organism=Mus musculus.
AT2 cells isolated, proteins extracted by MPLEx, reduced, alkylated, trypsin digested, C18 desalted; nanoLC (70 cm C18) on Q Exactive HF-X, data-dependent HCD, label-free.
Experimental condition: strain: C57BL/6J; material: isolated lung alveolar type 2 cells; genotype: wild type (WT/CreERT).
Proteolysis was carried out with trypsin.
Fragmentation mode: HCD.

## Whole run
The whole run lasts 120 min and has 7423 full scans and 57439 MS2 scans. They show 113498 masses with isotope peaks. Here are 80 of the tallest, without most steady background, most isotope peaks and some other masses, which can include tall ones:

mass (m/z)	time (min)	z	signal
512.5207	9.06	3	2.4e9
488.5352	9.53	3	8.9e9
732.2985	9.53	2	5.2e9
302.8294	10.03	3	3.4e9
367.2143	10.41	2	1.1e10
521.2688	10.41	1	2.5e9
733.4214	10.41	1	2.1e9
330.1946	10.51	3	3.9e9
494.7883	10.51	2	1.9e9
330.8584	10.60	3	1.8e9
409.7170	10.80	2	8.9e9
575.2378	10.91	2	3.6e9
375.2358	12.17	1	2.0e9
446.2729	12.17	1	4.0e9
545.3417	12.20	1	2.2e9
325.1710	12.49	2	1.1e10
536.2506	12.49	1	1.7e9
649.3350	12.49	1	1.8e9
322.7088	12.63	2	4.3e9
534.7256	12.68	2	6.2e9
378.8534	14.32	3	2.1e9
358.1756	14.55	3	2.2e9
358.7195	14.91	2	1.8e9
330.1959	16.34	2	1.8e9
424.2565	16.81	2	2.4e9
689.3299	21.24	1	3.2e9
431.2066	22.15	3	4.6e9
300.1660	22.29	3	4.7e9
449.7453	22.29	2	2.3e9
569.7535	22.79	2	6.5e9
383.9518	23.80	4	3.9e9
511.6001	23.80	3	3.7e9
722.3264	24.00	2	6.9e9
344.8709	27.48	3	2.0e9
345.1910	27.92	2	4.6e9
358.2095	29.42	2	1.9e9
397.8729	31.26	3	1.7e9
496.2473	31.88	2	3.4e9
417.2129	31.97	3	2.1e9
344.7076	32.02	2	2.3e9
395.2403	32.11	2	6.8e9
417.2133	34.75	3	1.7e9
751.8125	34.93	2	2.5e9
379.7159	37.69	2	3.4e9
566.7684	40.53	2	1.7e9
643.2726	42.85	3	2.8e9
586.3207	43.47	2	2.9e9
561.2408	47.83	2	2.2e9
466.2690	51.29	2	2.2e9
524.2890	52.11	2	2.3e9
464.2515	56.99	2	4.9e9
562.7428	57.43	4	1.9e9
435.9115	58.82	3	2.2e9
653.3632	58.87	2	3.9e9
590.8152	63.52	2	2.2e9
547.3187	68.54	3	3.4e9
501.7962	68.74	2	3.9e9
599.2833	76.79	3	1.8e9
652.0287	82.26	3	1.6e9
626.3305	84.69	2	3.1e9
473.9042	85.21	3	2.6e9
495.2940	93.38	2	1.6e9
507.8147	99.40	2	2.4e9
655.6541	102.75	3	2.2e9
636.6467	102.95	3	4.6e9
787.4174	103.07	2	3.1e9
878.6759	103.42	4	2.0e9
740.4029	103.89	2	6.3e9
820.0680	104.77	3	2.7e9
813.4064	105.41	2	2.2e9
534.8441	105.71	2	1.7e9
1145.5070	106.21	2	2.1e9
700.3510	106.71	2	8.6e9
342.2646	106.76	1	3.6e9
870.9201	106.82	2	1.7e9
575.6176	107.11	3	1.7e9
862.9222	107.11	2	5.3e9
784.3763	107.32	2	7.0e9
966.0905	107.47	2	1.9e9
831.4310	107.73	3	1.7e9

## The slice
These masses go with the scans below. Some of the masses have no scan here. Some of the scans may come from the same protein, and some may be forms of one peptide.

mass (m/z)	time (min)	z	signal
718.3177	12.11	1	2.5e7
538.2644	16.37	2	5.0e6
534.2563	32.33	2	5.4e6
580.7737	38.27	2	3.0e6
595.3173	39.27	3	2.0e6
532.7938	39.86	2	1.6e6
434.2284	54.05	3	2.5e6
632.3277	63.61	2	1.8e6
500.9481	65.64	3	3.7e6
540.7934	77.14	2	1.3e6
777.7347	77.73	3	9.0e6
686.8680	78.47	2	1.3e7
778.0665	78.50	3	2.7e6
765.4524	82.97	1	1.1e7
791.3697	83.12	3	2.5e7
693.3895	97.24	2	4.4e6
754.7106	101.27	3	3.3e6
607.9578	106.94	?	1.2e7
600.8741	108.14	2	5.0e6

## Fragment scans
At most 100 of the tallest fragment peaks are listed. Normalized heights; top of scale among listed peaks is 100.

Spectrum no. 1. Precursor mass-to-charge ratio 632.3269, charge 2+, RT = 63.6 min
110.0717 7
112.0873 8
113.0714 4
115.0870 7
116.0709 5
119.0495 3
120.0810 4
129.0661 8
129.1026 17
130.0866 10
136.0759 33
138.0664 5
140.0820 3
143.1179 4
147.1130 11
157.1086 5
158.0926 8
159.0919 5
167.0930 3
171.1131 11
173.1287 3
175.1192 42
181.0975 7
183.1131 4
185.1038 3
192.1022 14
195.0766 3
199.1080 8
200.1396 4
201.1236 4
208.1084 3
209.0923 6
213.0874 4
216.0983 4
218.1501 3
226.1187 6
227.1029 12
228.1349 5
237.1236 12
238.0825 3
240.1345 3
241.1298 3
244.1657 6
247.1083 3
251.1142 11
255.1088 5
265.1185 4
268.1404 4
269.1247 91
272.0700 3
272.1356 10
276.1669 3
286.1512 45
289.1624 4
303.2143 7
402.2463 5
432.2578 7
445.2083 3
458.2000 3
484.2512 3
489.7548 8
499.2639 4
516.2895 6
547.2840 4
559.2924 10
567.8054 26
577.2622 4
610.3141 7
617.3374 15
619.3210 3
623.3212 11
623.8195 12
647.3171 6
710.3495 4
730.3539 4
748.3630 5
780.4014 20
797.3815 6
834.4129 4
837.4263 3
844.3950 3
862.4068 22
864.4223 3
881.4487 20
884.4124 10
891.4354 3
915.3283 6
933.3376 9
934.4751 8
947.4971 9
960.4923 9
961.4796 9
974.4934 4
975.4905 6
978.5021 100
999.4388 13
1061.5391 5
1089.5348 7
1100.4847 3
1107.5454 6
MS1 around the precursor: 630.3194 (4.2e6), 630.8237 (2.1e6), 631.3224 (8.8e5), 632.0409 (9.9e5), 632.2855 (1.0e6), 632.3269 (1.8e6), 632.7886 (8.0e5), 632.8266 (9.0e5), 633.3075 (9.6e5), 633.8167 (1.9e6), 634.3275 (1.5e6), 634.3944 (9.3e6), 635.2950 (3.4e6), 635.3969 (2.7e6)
What it could be:
1. KAAEFNSNLNR (99%)
Protein: PHD finger protein 10 (Phf10, Q9D8M7)
Assigned peaks:
* 175.12 = y1
* 862.41 = b8
* 623.82 = precursor-NH3++
* 623.32 = precursor-H2O++
* 272.14 = y2-NH3
* 947.50 = a9
* 158.09 = y1-NH3
* 112.09 = imm. R-NH3
* 1089.53 = b10
* 975.49 = b9
* 516.29 = y4
* 1061.54 = a10
* 157.11 = y1-H2O
* 402.25 = y3
* 748.36 = b7
* 289.16 = y2
* 547.28 = b5
* 730.35 = b7-H2O
* 120.08 = imm. F
* 834.41 = a8
* 499.26 = y4-NH3
* 183.11 = b2-NH3
* 200.14 = b2
* 844.40 = b8-H2O

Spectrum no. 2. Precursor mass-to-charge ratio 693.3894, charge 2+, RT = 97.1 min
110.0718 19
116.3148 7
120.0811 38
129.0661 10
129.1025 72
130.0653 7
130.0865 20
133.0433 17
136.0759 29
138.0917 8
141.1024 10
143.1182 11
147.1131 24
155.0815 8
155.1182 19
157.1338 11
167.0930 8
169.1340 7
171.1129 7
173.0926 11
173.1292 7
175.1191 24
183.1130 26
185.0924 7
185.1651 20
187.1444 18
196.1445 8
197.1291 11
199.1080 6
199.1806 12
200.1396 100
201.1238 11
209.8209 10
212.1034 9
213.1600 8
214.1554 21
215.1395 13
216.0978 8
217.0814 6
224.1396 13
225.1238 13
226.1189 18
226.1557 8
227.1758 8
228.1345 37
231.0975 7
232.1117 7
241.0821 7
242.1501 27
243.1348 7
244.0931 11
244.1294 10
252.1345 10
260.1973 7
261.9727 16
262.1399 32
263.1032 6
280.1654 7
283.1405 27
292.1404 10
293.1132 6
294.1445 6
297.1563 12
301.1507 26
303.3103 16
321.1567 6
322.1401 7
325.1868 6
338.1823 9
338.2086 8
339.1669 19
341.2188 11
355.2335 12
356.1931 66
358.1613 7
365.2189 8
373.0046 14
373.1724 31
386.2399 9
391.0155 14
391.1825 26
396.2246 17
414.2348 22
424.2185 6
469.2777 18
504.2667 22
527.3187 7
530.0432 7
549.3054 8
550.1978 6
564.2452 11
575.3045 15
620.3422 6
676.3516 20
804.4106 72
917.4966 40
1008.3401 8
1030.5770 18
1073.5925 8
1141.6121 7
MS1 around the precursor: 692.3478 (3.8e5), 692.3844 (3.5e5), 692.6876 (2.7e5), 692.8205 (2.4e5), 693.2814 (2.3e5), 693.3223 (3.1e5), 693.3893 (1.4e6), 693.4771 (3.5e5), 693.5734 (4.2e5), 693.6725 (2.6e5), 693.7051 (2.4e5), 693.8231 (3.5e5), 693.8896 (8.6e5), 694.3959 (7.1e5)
What it could be:
1. NLQLLGATAIEDK (99%)
Protein: Phospholipid-transporting ATPase IA (Atp8a1, P70704) (or a close relative)
Assigned peaks:
* 200.14 = a2
* 129.10 = y1-H2O
* 804.41 = y8
* 356.19 = b3
* 917.50 = y9
* 228.13 = b2
* 262.14 = y2
* 373.17 = y3-H2O
* 242.15 = int(LGA)
* 391.18 = y3
* 301.15 = int(GATA)
* 147.11 = y1
* 504.27 = y4
* 130.09 = y1-NH3
* 676.35 = y6
* 339.17 = b3-NH3
* 469.28 = b4
* 1030.58 = y10
* 575.30 = y5
* 355.23 = int(LQL)
* 244.13 = y2-H2O
* 338.18 = b3-H2O
* 1141.61 = y11-NH3
* 358.16 = int(IED)

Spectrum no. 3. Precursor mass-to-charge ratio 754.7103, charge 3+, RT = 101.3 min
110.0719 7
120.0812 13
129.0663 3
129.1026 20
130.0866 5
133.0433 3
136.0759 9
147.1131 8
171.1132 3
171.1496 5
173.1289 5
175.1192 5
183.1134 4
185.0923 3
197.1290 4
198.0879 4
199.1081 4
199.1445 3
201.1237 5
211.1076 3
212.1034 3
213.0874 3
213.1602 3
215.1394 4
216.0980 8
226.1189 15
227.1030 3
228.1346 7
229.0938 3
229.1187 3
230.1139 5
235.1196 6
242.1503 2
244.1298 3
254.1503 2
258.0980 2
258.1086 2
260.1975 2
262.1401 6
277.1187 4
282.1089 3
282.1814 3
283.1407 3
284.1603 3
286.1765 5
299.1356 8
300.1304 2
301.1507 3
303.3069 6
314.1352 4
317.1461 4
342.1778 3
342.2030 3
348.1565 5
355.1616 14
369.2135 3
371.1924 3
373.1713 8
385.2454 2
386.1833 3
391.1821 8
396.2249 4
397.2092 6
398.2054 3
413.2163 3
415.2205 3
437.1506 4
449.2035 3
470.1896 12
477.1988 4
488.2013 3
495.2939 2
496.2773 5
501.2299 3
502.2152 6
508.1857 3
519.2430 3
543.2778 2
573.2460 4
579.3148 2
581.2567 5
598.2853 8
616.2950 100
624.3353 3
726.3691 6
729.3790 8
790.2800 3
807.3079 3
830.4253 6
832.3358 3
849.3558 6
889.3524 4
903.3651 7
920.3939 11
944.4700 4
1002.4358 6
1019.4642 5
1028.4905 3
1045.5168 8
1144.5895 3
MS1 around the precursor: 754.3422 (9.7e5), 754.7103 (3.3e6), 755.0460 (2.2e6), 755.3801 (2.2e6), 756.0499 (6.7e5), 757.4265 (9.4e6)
What it could be:
1. INNAC(+57.02)FEAVVVTNTIPQEDK (99%)
Protein: Ribose-phosphate pyrophosphokinase 1 (Prps1, Q9D7G0)
Assigned peaks:
* 616.30 = y5
* 129.10 = y1-H2O
* 226.12 = int(PQ)
* 355.16 = int(PQE)
* 120.08 = imm. F
* 470.19 = int(PQED)
* 920.39 = b8
* 729.38 = y6
* 147.11 = y1
* 216.10 = int(TN)
* 373.17 = y3-H2O
* 1045.52 = y9
* 391.18 = y3
* 299.14 = int(TNT-H2O)
* 598.29 = y5-H2O
* 228.13 = b2
* 903.37 = b8-NH3
* 262.14 = y2
* 849.36 = b7
* 830.43 = y7
* 1002.44 = b9-NH3
* 502.22 = y4-NH3
* 130.09 = y1-NH3
* 173.13 = int(VT-CO)
* 171.15 = int(VV-CO)
* 201.12 = int(VT)
* 348.16 = int(FEA)
* 230.11 = int(QE-CO)
* 1019.46 = b9
* 573.25 = b5
* 944.47 = y8
* 317.15 = int(TNT)
* 197.13 = int(TI-H2O)
* 198.09 = int(TN-H2O)
* 183.11 = int(VT-H2O)
* 277.12 = int(FE)
* 215.14 = int(TI)
* 437.15 = int(C(+57.02)FE)
* 1028.49 = y9-NH3
* 1144.59 = y10
* 229.09 = int(NN)
* 413.22 = b4
* 501.23 = y4-H2O
* 199.14 = int(VV)
* 244.13 = y2-H2O
* 508.19 = int(AC(+57.02)FE)
* 342.18 = b3
* 211.11 = b2-NH3
* 133.04 = imm. C(cam)
* 832.34 = b7-NH3
* 519.24 = y4
* 171.11 = int(AV)
* 300.13 = int(NNA)
* 258.11 = int(QE)

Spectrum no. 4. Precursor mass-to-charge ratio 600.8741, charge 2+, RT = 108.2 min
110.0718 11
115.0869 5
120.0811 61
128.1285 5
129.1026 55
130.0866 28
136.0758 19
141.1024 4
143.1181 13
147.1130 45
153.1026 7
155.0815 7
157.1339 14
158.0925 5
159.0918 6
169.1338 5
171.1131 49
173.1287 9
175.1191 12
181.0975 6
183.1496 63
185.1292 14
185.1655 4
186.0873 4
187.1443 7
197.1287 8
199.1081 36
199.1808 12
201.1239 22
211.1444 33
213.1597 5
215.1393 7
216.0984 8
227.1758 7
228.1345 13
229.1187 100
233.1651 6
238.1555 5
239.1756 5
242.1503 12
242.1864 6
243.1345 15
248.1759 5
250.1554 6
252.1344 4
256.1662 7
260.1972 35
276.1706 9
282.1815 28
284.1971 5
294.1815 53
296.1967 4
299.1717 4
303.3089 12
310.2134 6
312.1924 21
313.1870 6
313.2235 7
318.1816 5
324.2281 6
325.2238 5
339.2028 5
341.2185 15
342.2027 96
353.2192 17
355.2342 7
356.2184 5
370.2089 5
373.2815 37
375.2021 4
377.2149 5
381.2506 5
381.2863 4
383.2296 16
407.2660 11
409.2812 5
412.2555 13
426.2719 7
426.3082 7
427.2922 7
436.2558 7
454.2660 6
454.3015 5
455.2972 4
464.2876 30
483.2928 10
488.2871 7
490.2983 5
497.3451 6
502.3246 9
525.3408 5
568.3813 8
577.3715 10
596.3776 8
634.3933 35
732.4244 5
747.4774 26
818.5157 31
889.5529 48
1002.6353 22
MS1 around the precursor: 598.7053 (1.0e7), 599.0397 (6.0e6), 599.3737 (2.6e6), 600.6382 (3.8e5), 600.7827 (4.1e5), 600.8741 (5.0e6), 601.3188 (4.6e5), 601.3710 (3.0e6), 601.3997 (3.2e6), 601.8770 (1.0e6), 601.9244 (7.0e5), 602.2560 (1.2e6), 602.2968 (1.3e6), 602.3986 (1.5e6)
What it could be:
1. TPLAALGLGLFK (99%)
Protein: Monocarboxylate transporter 11 (Slc16a11, Q5NC32)
Assigned peaks:
* 120.08 = imm. F
* 129.10 = y1-H2O
* 294.18 = y2
* 171.11 = a2
* 889.55 = y9
* 147.11 = y1
* 199.11 = b2
* 634.39 = y6
* 818.52 = y8
* 464.29 = y4
* 282.18 = int(PLA)
* 130.09 = y1-NH3
* 747.48 = y7
* 1002.64 = y10
* 312.19 = b3
* 353.22 = int(PLAA)
* 383.23 = b4
* 341.22 = int(LGLG)
* 228.13 = int(GLG)
* 242.15 = int(ALG)
* 407.27 = y3
* 577.37 = y5
* 276.17 = y2-H2O
* 426.27 = a5
* 355.23 = a4
* 256.17 = int(LAA)
* 436.26 = b5-H2O
* 313.19 = int(AALG)
* 454.27 = b5
* 181.10 = b2-H2O
* 318.18 = int(GLF)
* 284.20 = a3

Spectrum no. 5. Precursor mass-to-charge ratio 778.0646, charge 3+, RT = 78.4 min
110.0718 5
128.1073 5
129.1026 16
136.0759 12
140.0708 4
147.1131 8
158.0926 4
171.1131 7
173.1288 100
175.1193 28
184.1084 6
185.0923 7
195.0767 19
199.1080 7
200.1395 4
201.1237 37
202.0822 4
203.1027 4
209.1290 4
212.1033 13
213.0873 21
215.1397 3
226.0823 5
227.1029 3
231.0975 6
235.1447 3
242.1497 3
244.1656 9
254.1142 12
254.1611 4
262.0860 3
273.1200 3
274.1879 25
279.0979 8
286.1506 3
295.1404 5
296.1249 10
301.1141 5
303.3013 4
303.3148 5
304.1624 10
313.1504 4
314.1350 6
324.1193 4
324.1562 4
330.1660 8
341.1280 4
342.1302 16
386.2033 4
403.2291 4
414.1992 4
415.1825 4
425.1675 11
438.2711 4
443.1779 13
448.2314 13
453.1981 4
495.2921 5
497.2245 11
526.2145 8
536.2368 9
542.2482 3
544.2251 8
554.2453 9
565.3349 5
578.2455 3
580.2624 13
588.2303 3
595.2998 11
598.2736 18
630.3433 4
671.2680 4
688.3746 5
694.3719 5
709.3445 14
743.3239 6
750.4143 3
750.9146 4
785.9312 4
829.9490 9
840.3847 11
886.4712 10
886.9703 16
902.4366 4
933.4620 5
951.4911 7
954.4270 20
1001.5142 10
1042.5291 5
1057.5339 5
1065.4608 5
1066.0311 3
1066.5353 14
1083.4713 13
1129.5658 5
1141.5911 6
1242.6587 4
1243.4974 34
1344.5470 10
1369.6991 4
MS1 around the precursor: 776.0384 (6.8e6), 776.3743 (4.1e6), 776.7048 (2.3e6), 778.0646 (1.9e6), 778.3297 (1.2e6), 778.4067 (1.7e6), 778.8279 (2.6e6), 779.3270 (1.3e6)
What it could be:
1. SLETENSALQLQ(+0.98)VTEREEVR (60%)
Protein: Lamin-B1 (Lmnb1, P14733), if the peptide is right
Assigned peaks:
* 173.13 = a2
* 201.12 = b2
* 175.12 = y1
* 274.19 = y2
* 886.97 = y15++
* 1066.54 = y18++
* 829.95 = y14++
* 330.17 = b3
* 951.49 = y16++
* 743.32 = b7-H2O
* 1129.57 = y9-NH3
* 694.37 = y11++
* 688.37 = y5
* 1057.53 = y18-H2O++
* 386.20 = y3-NH3
* 158.09 = y1-NH3
* 630.34 = y10++
* 1242.66 = y10-NH3
* 403.23 = y3
* 750.91 = y12++
* 1369.70 = y11-H2O
* 273.12 = int(NSA)
* 542.25 = b5-H2O

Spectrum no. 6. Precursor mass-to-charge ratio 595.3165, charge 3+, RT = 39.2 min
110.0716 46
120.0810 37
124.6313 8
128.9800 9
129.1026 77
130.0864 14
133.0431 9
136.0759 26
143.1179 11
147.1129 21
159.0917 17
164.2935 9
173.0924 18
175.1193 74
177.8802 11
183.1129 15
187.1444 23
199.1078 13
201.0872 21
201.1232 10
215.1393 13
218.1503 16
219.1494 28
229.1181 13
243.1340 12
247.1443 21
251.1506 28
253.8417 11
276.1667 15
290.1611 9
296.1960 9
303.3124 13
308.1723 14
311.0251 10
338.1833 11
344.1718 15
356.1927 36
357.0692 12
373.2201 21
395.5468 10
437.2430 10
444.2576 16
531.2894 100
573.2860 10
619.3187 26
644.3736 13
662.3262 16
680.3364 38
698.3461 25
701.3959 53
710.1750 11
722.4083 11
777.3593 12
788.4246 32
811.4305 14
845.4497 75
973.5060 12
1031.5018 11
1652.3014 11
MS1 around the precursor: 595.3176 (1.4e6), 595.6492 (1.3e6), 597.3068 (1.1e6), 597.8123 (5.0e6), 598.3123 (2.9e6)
What it could be:
1. LHGSTTTLQGSGISAPTR (99%)
Protein: Echinoderm microtubule-associated protein-like 3 (Eml3, Q8VC03)
Assigned peaks:
* 531.29 = y5
* 845.45 = y9
* 175.12 = y1
* 701.40 = y7
* 110.07 = imm. H
* 680.34 = b7-H2O
* 356.19 = y3-NH3
* 788.42 = y8
* 251.15 = b2
* 698.35 = b7
* 187.14 = int(TL-CO)
* 373.22 = y3
* 662.33 = b14-NH3++
* 444.26 = y4
* 183.11 = int(IS-H2O)
* 276.17 = y2
* 308.17 = b3
* 811.43 = b8
* 199.11 = int(PT)
* 215.14 = int(TL)
* 644.37 = y6
* 973.51 = y10
* 201.12 = int(IS)
* 290.16 = b3-H2O

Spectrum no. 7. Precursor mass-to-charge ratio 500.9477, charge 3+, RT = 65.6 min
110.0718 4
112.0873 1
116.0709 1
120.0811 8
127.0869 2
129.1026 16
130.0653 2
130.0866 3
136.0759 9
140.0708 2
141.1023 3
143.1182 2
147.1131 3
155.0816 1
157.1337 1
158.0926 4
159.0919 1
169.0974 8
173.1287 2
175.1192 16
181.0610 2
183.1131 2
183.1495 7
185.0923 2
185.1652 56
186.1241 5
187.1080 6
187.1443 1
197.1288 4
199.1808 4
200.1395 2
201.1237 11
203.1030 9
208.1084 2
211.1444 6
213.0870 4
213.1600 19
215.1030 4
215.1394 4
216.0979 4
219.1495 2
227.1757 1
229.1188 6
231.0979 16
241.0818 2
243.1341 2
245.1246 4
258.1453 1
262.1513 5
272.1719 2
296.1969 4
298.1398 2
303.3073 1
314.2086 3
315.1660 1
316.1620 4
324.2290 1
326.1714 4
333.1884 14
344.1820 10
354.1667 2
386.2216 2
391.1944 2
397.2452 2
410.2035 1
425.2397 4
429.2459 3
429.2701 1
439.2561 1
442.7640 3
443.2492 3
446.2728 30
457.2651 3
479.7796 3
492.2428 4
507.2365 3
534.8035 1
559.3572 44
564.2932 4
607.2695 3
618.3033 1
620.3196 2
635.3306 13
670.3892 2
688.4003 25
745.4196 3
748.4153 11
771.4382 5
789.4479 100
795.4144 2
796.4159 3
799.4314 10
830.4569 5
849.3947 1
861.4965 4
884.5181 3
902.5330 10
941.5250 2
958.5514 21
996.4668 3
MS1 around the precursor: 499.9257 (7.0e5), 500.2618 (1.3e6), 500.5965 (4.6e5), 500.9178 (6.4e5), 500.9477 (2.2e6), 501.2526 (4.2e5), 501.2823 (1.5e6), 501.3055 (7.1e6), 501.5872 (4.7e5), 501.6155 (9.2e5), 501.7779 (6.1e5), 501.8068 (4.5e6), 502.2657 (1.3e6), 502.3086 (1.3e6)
What it could be:
1. VDLSQPLIATC(+57.02)RK (90%)
Protein: Thiosulfate sulfurtransferase (Tst, P52196)
Assigned peaks:
* 958.55 = y8
* 129.10 = y1-H2O
* 635.33 = y5
* 748.42 = y6
* 187.11 = a2
* 564.29 = y4
* 861.50 = y7
* 215.10 = b2
* 147.11 = y1
* 130.09 = y1-NH3
* 479.78 = y8++
* 941.53 = y8-NH3
* 534.80 = y9-H2O++
* 618.30 = y5-NH3
* 112.09 = imm. R-NH3
Another precursor seems to contribute: VLTEIIASR (2+, m/z 501.31): y1 175.12, b2 213.16, y2 262.15, b3 314.21, y3 333.19, b4 443.25, y4 446.27, y5 559.36, y6 688.40, y7 789.45, y8 902.53

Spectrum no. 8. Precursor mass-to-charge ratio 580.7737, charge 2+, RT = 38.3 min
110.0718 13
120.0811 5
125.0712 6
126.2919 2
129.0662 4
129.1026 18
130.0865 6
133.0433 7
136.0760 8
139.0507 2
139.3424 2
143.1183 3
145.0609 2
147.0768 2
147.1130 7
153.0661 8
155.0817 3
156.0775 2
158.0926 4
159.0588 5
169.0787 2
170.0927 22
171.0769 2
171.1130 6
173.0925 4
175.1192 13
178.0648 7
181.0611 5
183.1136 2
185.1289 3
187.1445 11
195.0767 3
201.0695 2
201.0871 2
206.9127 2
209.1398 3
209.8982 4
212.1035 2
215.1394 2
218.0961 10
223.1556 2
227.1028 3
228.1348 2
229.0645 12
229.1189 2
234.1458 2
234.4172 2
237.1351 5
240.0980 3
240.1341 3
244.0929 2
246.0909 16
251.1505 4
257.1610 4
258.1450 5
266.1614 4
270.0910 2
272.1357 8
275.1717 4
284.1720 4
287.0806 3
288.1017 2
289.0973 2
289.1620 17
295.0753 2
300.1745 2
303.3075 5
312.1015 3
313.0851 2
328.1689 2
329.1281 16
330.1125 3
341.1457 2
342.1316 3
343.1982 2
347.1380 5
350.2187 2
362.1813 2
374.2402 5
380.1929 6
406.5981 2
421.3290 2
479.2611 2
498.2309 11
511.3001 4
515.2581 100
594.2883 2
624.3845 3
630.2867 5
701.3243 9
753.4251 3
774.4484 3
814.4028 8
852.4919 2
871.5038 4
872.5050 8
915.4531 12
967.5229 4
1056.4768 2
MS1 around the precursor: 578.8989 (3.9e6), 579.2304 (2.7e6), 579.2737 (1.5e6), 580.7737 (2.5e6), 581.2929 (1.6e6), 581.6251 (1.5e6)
What it could be:
1. NMTLADPENR (99%)
Protein: Beta-1-syntrophin (Sntb1, Q99L88)
Assigned peaks:
* 515.26 = y4
* 289.16 = y2
* 246.09 = b2
* 329.13 = b3-H2O
* 175.12 = y1
* 915.45 = y8
* 229.06 = b2-NH3
* 498.23 = y4-NH3
* 187.14 = int(TL-CO)
* 218.10 = a2
* 701.32 = y6
* 272.14 = y2-NH3
* 814.40 = y7
* 630.29 = y5
* 347.14 = b3
* 158.09 = y1-NH3
* 227.10 = int(PE)
* 330.11 = b3-NH3
* 185.13 = int(LA)
* 342.13 = int(DPE)
* 215.14 = int(TL)
* 341.15 = int(PEN)
* 244.09 = int(EN)
Another precursor seems to contribute: IGSC(+57.02)TQQDVELHVQK (3+, m/z 581.29): y1 147.11, b2 171.11, b3 258.15, y2 275.17, y3 374.24, y4 511.30, y5 624.38, y6 753.43, y7 852.49, y8 967.52

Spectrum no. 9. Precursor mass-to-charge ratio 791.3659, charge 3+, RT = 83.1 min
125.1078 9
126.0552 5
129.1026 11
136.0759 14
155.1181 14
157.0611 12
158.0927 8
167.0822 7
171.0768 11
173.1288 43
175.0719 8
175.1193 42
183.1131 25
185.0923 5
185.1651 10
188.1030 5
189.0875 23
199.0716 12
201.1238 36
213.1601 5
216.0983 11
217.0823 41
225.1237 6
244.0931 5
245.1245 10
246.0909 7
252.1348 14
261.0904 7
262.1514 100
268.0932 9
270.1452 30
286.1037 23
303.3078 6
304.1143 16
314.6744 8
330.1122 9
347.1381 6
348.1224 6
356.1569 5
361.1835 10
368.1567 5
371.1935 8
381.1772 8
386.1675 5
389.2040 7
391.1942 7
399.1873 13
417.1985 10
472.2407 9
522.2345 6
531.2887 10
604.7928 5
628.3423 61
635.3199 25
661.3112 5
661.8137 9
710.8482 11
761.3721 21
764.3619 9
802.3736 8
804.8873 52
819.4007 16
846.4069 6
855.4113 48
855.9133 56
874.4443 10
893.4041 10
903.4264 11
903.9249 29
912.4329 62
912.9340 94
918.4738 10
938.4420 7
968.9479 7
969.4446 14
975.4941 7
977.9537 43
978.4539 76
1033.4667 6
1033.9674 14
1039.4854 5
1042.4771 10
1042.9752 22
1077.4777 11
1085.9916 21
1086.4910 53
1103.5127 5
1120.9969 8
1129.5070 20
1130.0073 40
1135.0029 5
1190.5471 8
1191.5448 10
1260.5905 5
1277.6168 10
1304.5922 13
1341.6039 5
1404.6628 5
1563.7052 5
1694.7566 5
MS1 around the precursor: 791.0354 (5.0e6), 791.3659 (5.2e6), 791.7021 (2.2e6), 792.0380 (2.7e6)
What it could be:
1. LSSEMN(+0.98)TSTVNSAREELMESR (80%)
2. LSSEMNTSTVNSAREELMESR at M+1 (15%)
The 1 Da shift has two readings: isotope or deamidation.
Protein: Lamin-B1 (Lmnb1, P14733)
Assigned peaks (top candidate):
* 262.15 = y2
* 978.45 = y17++
* 855.91 = y15++ isotope
* 1086.49 = y19++
* 804.89 = y14++
* 855.41 = y15++
* 173.13 = a2
* 175.12 = y1
* 217.08 = int(SE)
* 1130.01 = y20++
* 201.12 = b2
* 270.15 = b3-H2O
* 903.92 = y16-H2O++
* 635.32 = y5
* 183.11 = b2-H2O
* 286.10 = int(SSE-H2O)
* 189.09 = int(TS)
* 1042.98 = y18++
* 761.37 = y13++
* 304.11 = int(SSE)
* 969.44 = y17-H2O++
* 1033.97 = y18-H2O++
* 399.19 = b4-H2O
* 1304.59 = y11-NH3
* 157.06 = int(SS-H2O)
* 199.07 = int(SE-H2O)
* 710.85 = y12++
* 1077.48 = y19-H2O++
* 171.08 = int(TS-H2O)
* 417.20 = b4
* 893.40 = y7
* 245.12 = y2-NH3
* 1191.54 = y10-NH3 isotope
* 764.36 = y6
* 330.11 = int(SEM-H2O)
* 1121.00 = y20-H2O++
* 1190.55 = y10-NH3
* 158.09 = y1-NH3
* 175.07 = int(SS)
* 389.20 = a4
* 391.19 = y3
* 261.09 = int(EM)
* 522.23 = y4
* 348.12 = int(SEM)
* 846.41 = y15-H2O++
* 661.31 = y11++
* 1103.51 = y9-NH3

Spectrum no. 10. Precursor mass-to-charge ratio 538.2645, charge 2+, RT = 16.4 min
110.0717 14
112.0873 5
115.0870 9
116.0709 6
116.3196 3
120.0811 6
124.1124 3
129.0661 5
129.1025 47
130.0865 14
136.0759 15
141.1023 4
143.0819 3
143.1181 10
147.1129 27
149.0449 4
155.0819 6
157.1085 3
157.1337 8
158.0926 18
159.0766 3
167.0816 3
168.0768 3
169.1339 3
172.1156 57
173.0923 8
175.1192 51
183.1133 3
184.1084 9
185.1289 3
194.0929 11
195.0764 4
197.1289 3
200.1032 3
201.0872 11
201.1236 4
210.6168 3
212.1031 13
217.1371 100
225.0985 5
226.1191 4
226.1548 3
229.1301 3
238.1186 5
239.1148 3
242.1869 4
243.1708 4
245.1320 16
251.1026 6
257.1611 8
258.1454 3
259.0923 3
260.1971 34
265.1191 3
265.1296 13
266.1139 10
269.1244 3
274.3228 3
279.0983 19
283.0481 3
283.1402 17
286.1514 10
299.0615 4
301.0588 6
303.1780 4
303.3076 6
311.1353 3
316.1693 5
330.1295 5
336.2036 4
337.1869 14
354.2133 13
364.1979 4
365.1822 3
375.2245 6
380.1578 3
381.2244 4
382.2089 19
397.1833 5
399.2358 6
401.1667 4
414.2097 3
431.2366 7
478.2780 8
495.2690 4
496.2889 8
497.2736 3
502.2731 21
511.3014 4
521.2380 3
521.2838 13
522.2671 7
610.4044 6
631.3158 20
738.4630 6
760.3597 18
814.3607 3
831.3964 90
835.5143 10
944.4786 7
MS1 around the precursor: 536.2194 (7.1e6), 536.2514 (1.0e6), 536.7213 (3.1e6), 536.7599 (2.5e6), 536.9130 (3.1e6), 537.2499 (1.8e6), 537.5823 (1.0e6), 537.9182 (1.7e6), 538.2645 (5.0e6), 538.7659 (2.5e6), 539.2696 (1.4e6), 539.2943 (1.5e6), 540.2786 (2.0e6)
What it could be:
1. MIAEEAQQR (99%)
Protein: L-2-hydroxyglutarate dehydrogenase, mitochondrial (L2hgdh, Q91YP0)
Assigned peaks:
* 217.14 = a2
* 831.40 = y7
* 175.12 = y1
* 502.27 = y4
* 631.32 = y5
* 158.09 = y1-NH3
* 760.36 = y6
* 245.13 = b2
* 286.15 = y2-NH3
* 944.48 = y8
* 431.24 = y3
* 316.17 = b3
* 112.09 = imm. R-NH3
* 330.13 = int(AEE)
* 401.17 = int(AEEA)
* 303.18 = y2
* 157.11 = y1-H2O
* 414.21 = y3-NH3

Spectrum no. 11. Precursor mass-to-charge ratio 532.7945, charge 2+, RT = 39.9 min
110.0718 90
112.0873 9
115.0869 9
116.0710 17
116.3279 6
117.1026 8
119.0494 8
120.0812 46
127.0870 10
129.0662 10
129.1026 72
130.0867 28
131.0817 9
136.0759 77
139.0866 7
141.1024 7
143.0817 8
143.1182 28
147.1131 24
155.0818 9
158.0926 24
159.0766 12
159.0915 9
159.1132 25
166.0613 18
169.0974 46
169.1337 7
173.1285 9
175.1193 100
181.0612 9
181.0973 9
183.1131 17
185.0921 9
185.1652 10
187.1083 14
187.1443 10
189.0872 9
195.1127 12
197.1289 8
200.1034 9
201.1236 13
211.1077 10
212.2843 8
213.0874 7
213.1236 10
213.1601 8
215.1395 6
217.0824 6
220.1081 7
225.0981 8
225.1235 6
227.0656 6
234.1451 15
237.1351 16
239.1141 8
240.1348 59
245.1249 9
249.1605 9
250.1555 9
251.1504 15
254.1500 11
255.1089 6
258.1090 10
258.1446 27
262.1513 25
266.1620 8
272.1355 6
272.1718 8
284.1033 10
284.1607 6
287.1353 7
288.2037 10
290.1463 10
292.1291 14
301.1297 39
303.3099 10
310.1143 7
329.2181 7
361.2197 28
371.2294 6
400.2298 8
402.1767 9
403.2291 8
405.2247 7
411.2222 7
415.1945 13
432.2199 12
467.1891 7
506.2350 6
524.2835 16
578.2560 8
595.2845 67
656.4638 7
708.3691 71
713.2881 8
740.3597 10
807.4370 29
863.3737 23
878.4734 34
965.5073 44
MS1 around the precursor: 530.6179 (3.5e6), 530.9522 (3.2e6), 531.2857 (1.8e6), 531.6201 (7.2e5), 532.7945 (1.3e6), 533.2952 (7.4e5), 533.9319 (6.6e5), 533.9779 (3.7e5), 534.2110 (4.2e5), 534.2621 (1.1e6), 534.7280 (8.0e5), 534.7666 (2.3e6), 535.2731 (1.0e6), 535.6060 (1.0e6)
What it could be:
1. VSAVLYQER (99%)
Protein: Inward rectifier potassium channel 13 (Kcnj13, P86046)
Assigned peaks:
* 175.12 = y1
* 136.08 = imm. Y
* 708.37 = y5
* 595.28 = y4
* 240.13 = b3-H2O
* 169.10 = b2-H2O
* 965.51 = y8
* 878.47 = y7
* 807.44 = y6
* 258.14 = b3
* 159.11 = a2
* 158.09 = y1-NH3
* 524.28 = precursor-NH3++
* 187.11 = b2
* 415.19 = y3-NH3
* 432.22 = y3
* 112.09 = imm. R-NH3
* 578.26 = y4-NH3
* 287.14 = y2-NH3
* 371.23 = int(SAVL)

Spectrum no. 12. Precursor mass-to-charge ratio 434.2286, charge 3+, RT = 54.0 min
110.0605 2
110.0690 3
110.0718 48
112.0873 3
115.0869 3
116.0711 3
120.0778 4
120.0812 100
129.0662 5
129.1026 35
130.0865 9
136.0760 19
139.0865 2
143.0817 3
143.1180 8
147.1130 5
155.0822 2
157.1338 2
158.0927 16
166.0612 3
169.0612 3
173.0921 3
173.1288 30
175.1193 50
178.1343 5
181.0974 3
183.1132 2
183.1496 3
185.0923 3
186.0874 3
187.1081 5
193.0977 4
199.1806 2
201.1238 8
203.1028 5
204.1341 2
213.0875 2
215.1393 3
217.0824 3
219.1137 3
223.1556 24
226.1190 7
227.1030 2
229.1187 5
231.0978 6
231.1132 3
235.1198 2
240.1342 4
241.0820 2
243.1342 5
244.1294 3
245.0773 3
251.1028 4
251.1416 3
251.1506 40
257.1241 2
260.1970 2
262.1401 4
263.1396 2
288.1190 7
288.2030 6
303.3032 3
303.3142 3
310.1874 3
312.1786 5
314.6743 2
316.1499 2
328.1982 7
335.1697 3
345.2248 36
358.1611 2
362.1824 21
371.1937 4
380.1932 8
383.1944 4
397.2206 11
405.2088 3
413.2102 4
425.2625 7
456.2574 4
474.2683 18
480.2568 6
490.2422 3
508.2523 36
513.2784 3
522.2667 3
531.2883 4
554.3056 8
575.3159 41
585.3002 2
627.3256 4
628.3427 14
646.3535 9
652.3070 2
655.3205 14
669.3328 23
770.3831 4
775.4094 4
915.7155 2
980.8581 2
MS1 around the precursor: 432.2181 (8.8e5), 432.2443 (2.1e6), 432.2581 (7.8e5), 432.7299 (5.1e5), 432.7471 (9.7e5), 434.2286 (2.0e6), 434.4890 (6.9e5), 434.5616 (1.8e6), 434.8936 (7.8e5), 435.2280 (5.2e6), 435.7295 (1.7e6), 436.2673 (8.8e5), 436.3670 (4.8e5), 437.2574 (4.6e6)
What it could be:
1. HLEQFATEGLR (99%)
Protein: Phospholipid-transporting ATPase IA (Atp8a1, P70704)
Assigned peaks:
* 120.08 = imm. F
* 175.12 = y1
* 110.07 = imm. H
* 575.32 = y5
* 251.15 = b2
* 508.25 = b4
* 345.22 = y3
* 223.16 = a2
* 362.18 = b3-H2O
* 474.27 = y4
* 158.09 = y1-NH3
* 655.32 = b5
* 628.34 = y6-H2O
* 646.35 = y6
* 380.19 = b3
* 288.12 = int(TEG)
* 328.20 = y3-NH3
* 480.26 = a4
* 288.20 = y2
* 231.10 = int(TE)
* 243.13 = int(LE)
* 203.10 = int(TE-CO)
* 456.26 = y4-H2O
* 775.41 = y7-H2O
* 627.33 = a5
* 371.19 = int(LEQ)
* 112.09 = imm. R-NH3
* 490.24 = b4-H2O
* 215.14 = int(LE-CO)
* 173.09 = int(AT)
* 219.11 = int(FA)
* 213.09 = int(TE-H2O)
* 155.08 = int(AT-H2O)
* 314.67 = y6-H2O++

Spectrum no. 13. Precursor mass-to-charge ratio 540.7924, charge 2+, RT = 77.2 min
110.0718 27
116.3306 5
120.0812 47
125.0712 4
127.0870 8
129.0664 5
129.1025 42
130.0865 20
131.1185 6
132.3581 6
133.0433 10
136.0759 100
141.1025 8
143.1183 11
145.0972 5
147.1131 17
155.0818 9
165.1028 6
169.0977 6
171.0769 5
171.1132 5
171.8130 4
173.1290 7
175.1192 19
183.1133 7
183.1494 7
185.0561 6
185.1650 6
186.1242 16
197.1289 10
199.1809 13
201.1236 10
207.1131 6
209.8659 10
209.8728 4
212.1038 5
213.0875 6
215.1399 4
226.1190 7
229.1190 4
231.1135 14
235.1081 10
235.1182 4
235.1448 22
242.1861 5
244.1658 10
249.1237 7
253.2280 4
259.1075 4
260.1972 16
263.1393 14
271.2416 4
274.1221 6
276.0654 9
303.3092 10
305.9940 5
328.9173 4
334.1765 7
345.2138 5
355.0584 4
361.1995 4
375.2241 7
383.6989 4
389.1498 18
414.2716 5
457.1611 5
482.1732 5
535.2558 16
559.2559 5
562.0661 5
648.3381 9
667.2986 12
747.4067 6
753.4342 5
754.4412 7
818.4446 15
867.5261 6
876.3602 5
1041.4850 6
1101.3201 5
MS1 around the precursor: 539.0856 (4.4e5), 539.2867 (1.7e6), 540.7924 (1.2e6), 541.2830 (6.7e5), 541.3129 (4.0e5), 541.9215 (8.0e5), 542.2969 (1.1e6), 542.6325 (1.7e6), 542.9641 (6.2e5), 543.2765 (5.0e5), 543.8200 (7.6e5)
What it could be:
1. VYAVIC(+57.02)DLK (99%)
Protein: E3 ubiquitin-protein ligase UBR1 (Ubr1, O70481)
Assigned peaks:
* 136.08 = imm. Y
* 129.10 = y1-H2O
* 235.14 = a2
* 130.09 = y1-NH3
* 389.15 = int(IC(+57.02)D)
* 147.11 = y1
* 260.20 = y2
* 535.26 = y4
* 818.44 = y7
* 263.14 = b2
* 133.04 = imm. C(cam)
* 648.34 = y5
* 334.18 = b3
* 375.22 = y3
* 747.41 = y6
* 242.19 = y2-H2O

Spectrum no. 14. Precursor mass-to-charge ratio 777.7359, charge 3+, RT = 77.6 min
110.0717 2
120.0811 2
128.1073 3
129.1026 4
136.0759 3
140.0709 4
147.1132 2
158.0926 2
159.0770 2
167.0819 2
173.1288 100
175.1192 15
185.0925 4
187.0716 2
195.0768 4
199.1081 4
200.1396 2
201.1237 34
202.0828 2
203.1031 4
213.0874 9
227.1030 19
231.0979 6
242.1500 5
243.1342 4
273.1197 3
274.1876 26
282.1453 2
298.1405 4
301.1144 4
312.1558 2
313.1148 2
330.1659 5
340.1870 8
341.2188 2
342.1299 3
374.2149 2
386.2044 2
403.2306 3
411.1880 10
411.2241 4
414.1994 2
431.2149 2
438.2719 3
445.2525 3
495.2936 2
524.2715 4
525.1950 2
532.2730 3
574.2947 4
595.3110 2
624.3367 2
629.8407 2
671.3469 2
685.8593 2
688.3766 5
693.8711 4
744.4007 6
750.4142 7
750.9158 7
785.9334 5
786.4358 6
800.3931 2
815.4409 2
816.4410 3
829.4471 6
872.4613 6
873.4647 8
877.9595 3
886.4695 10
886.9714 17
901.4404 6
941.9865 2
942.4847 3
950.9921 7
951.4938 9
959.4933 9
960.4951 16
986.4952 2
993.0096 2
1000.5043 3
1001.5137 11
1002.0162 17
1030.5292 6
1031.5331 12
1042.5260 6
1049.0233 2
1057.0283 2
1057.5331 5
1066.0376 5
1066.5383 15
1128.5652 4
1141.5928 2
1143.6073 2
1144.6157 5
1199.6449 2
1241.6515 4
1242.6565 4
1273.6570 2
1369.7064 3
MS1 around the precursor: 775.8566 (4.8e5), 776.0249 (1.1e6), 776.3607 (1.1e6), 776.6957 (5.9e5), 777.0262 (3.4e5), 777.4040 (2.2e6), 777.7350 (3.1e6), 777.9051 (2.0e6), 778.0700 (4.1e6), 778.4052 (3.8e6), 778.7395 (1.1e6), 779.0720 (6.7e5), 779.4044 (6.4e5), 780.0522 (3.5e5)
What it could be:
1. SLETENSALQLQVTEREEVR (99%)
Protein: Lamin-B1 (Lmnb1, P14733)
Assigned peaks:
* 173.13 = a2
* 201.12 = b2
* 274.19 = y2
* 886.97 = y15++ isotope
* 1002.02 = y17++ isotope
* 175.12 = y1
* 1001.51 = y17++
* 886.47 = y15++
* 213.09 = int(ET-H2O)
* 951.49 = y16++ isotope
* 750.92 = y12++ isotope
* 950.99 = y16++
* 750.41 = y12++
* 829.45 = y14++
* 786.44 = y13++ isotope
* 231.10 = int(ET)
* 901.44 = y7-NH3
* 785.93 = y13++
* 1057.53 = y18-NH3++
* 688.38 = y5
* 242.15 = int(LQ)
* 330.17 = b3
* 1066.04 = y18++
* 243.13 = int(LE)
* 1128.57 = y9-NH3
* 693.87 = y11++
* 1242.66 = y10-NH3 isotope
* 203.10 = int(ET-CO)
* 1241.65 = y10-NH3
* 1369.71 = y11-NH3
* 1000.50 = y8-NH3
* 532.27 = y4
* 942.48 = y16-NH3++
* 403.23 = y3
* 877.96 = y15-NH3++
* 273.12 = int(NSA)
* 386.20 = y3-NH3
* 312.16 = b3-H2O
* 202.08 = int(NS)
* 671.35 = y5-NH3
* 941.99 = y16-H2O++
* 629.84 = y10++
* 1057.03 = y18-H2O++
* 341.22 = int(LQV)
* 993.01 = y17-NH3++
* 800.39 = y6-NH3
* 158.09 = y1-NH3
* 431.21 = b4
* 159.08 = int(SA)

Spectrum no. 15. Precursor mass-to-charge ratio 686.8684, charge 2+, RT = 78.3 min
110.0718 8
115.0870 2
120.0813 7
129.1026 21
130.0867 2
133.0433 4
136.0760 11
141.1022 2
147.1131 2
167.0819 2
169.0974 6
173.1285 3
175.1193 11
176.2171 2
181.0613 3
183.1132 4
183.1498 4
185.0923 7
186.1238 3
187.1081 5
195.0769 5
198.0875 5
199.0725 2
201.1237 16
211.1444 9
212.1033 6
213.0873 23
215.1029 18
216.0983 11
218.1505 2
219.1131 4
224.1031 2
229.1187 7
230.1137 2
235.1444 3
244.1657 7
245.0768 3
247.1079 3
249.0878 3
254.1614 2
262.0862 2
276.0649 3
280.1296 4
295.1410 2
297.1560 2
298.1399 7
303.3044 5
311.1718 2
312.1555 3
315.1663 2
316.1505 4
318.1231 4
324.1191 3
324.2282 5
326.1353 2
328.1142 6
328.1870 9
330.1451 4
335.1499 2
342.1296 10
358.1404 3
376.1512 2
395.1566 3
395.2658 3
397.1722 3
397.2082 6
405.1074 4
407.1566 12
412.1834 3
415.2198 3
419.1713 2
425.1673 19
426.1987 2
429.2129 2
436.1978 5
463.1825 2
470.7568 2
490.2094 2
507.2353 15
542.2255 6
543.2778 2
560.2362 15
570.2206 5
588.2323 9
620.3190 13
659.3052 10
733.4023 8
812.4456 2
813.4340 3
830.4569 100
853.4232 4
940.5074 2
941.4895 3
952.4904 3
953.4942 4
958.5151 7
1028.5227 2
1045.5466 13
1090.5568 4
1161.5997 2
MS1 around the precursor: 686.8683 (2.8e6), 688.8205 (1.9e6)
Compared with scan 7, the neutral mass is about 128.10 Da lighter. Recurring here: that scan's b2. Moved by the same mass: scan 7's y4 to 436.20 (y3 here), y5 to 507.24 (y4 here), y6 to 620.32 (y5 here), y7 to 733.40 (y6 here), y8 to 830.46 (y7 here).
What it could be:
1. VDLSQPLIATC(+57.02)R (99%)
Protein: Thiosulfate sulfurtransferase (Tst, P52196)
Assigned peaks:
* 830.46 = y7
* 215.10 = b2
* 507.24 = y4
* 620.32 = y5
* 1045.55 = y9
* 175.12 = y1
* 328.19 = b3
* 733.40 = y6
* 298.14 = int(DLS-H2O)
* 958.52 = y8
* 397.21 = b4-H2O
* 436.20 = y3
* 324.23 = int(PLI)
* 187.11 = a2
* 316.15 = int(DLS)
* 133.04 = imm. C(cam)
* 318.12 = y2-NH3
* 395.27 = int(PLIA)
* 941.49 = y8-NH3
* 813.43 = y7-NH3
* 415.22 = b4
* 812.45 = y7-H2O
* 1028.52 = y9-NH3
* 490.21 = y4-NH3
* 335.15 = y2
* 940.51 = y8-H2O
* 543.28 = b5
* 470.76 = y8-H2O++
* 419.17 = y3-NH3

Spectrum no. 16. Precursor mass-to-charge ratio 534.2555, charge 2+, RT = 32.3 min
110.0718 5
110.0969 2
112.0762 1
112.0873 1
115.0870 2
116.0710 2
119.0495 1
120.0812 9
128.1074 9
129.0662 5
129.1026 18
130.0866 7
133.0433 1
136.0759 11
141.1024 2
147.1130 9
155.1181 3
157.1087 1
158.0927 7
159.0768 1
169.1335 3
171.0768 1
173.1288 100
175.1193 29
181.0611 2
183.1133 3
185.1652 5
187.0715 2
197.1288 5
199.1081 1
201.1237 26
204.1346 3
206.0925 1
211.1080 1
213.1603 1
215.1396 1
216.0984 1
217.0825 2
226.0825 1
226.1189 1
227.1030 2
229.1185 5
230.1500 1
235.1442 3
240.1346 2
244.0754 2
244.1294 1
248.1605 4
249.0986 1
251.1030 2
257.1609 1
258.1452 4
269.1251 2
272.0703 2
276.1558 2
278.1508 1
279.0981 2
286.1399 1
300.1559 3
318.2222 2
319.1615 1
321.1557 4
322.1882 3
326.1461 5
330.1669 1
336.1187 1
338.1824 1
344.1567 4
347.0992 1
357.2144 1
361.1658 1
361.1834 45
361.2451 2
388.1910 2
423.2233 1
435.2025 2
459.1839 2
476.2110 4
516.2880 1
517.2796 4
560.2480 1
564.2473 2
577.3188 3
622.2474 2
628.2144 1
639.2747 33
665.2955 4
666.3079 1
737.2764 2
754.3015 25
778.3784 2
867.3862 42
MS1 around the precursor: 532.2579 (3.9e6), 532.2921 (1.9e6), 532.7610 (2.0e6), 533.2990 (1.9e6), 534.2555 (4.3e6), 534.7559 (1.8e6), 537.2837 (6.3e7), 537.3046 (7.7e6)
What it could be: no confident match

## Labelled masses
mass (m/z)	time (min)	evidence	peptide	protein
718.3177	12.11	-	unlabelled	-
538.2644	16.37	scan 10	MIAEEAQQR	L2hgdh
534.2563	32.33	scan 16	unlabelled	-
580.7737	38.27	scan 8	NMTLADPENR	Sntb1
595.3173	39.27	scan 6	LHGSTTTLQGSGISAPTR	Eml3
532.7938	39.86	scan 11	VSAVLYQER	Kcnj13
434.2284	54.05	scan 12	HLEQFATEGLR	Atp8a1
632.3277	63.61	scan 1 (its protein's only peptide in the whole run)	KAAEFNSNLNR	Phf10 (rests on one peptide)
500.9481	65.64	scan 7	VDLSQPLIATC(+57.02)RK	Tst
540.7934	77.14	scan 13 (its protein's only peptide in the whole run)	VYAVIC(+57.02)DLK	Ubr1 (rests on one peptide)
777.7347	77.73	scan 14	SLETENSALQLQVTEREEVR	Lmnb1
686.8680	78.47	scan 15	VDLSQPLIATC(+57.02)R	Tst
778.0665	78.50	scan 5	SLETENSALQLQ(+0.98)VTEREEVR (uncertain)	Lmnb1, if the peptide is right
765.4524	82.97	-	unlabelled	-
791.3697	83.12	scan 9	LSSEMN(+0.98)TSTVNSAREELMESR (uncertain)	Lmnb1
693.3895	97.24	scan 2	NLQLLGATAIEDK	Atp8a1 (or a close relative)
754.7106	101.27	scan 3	INNAC(+57.02)FEAVVVTNTIPQEDK	Prps1
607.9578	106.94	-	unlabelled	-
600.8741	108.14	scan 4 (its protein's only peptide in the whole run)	TPLAALGLGLFK	Slc16a11 (rests on one peptide)

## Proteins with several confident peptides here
- Scans 2 and 12: 2 peptides of Phospholipid-transporting ATPase IA (Atp8a1, P70704). These scans cover residues 595-605 and 650-662 of its 1164 residues. 1 of the peptides could also come from a close relative.
- Scans 7 and 15: 2 peptides of Thiosulfate sulfurtransferase (Tst, P52196). These scans cover residues 238-250 of its 297 residues.
- Scans 9 and 14: 2 peptides of Lamin-B1 (Lmnb1, P14733). These scans cover residues 53-72 and 278-298 of its 588 residues. Scan 5 may belong here too.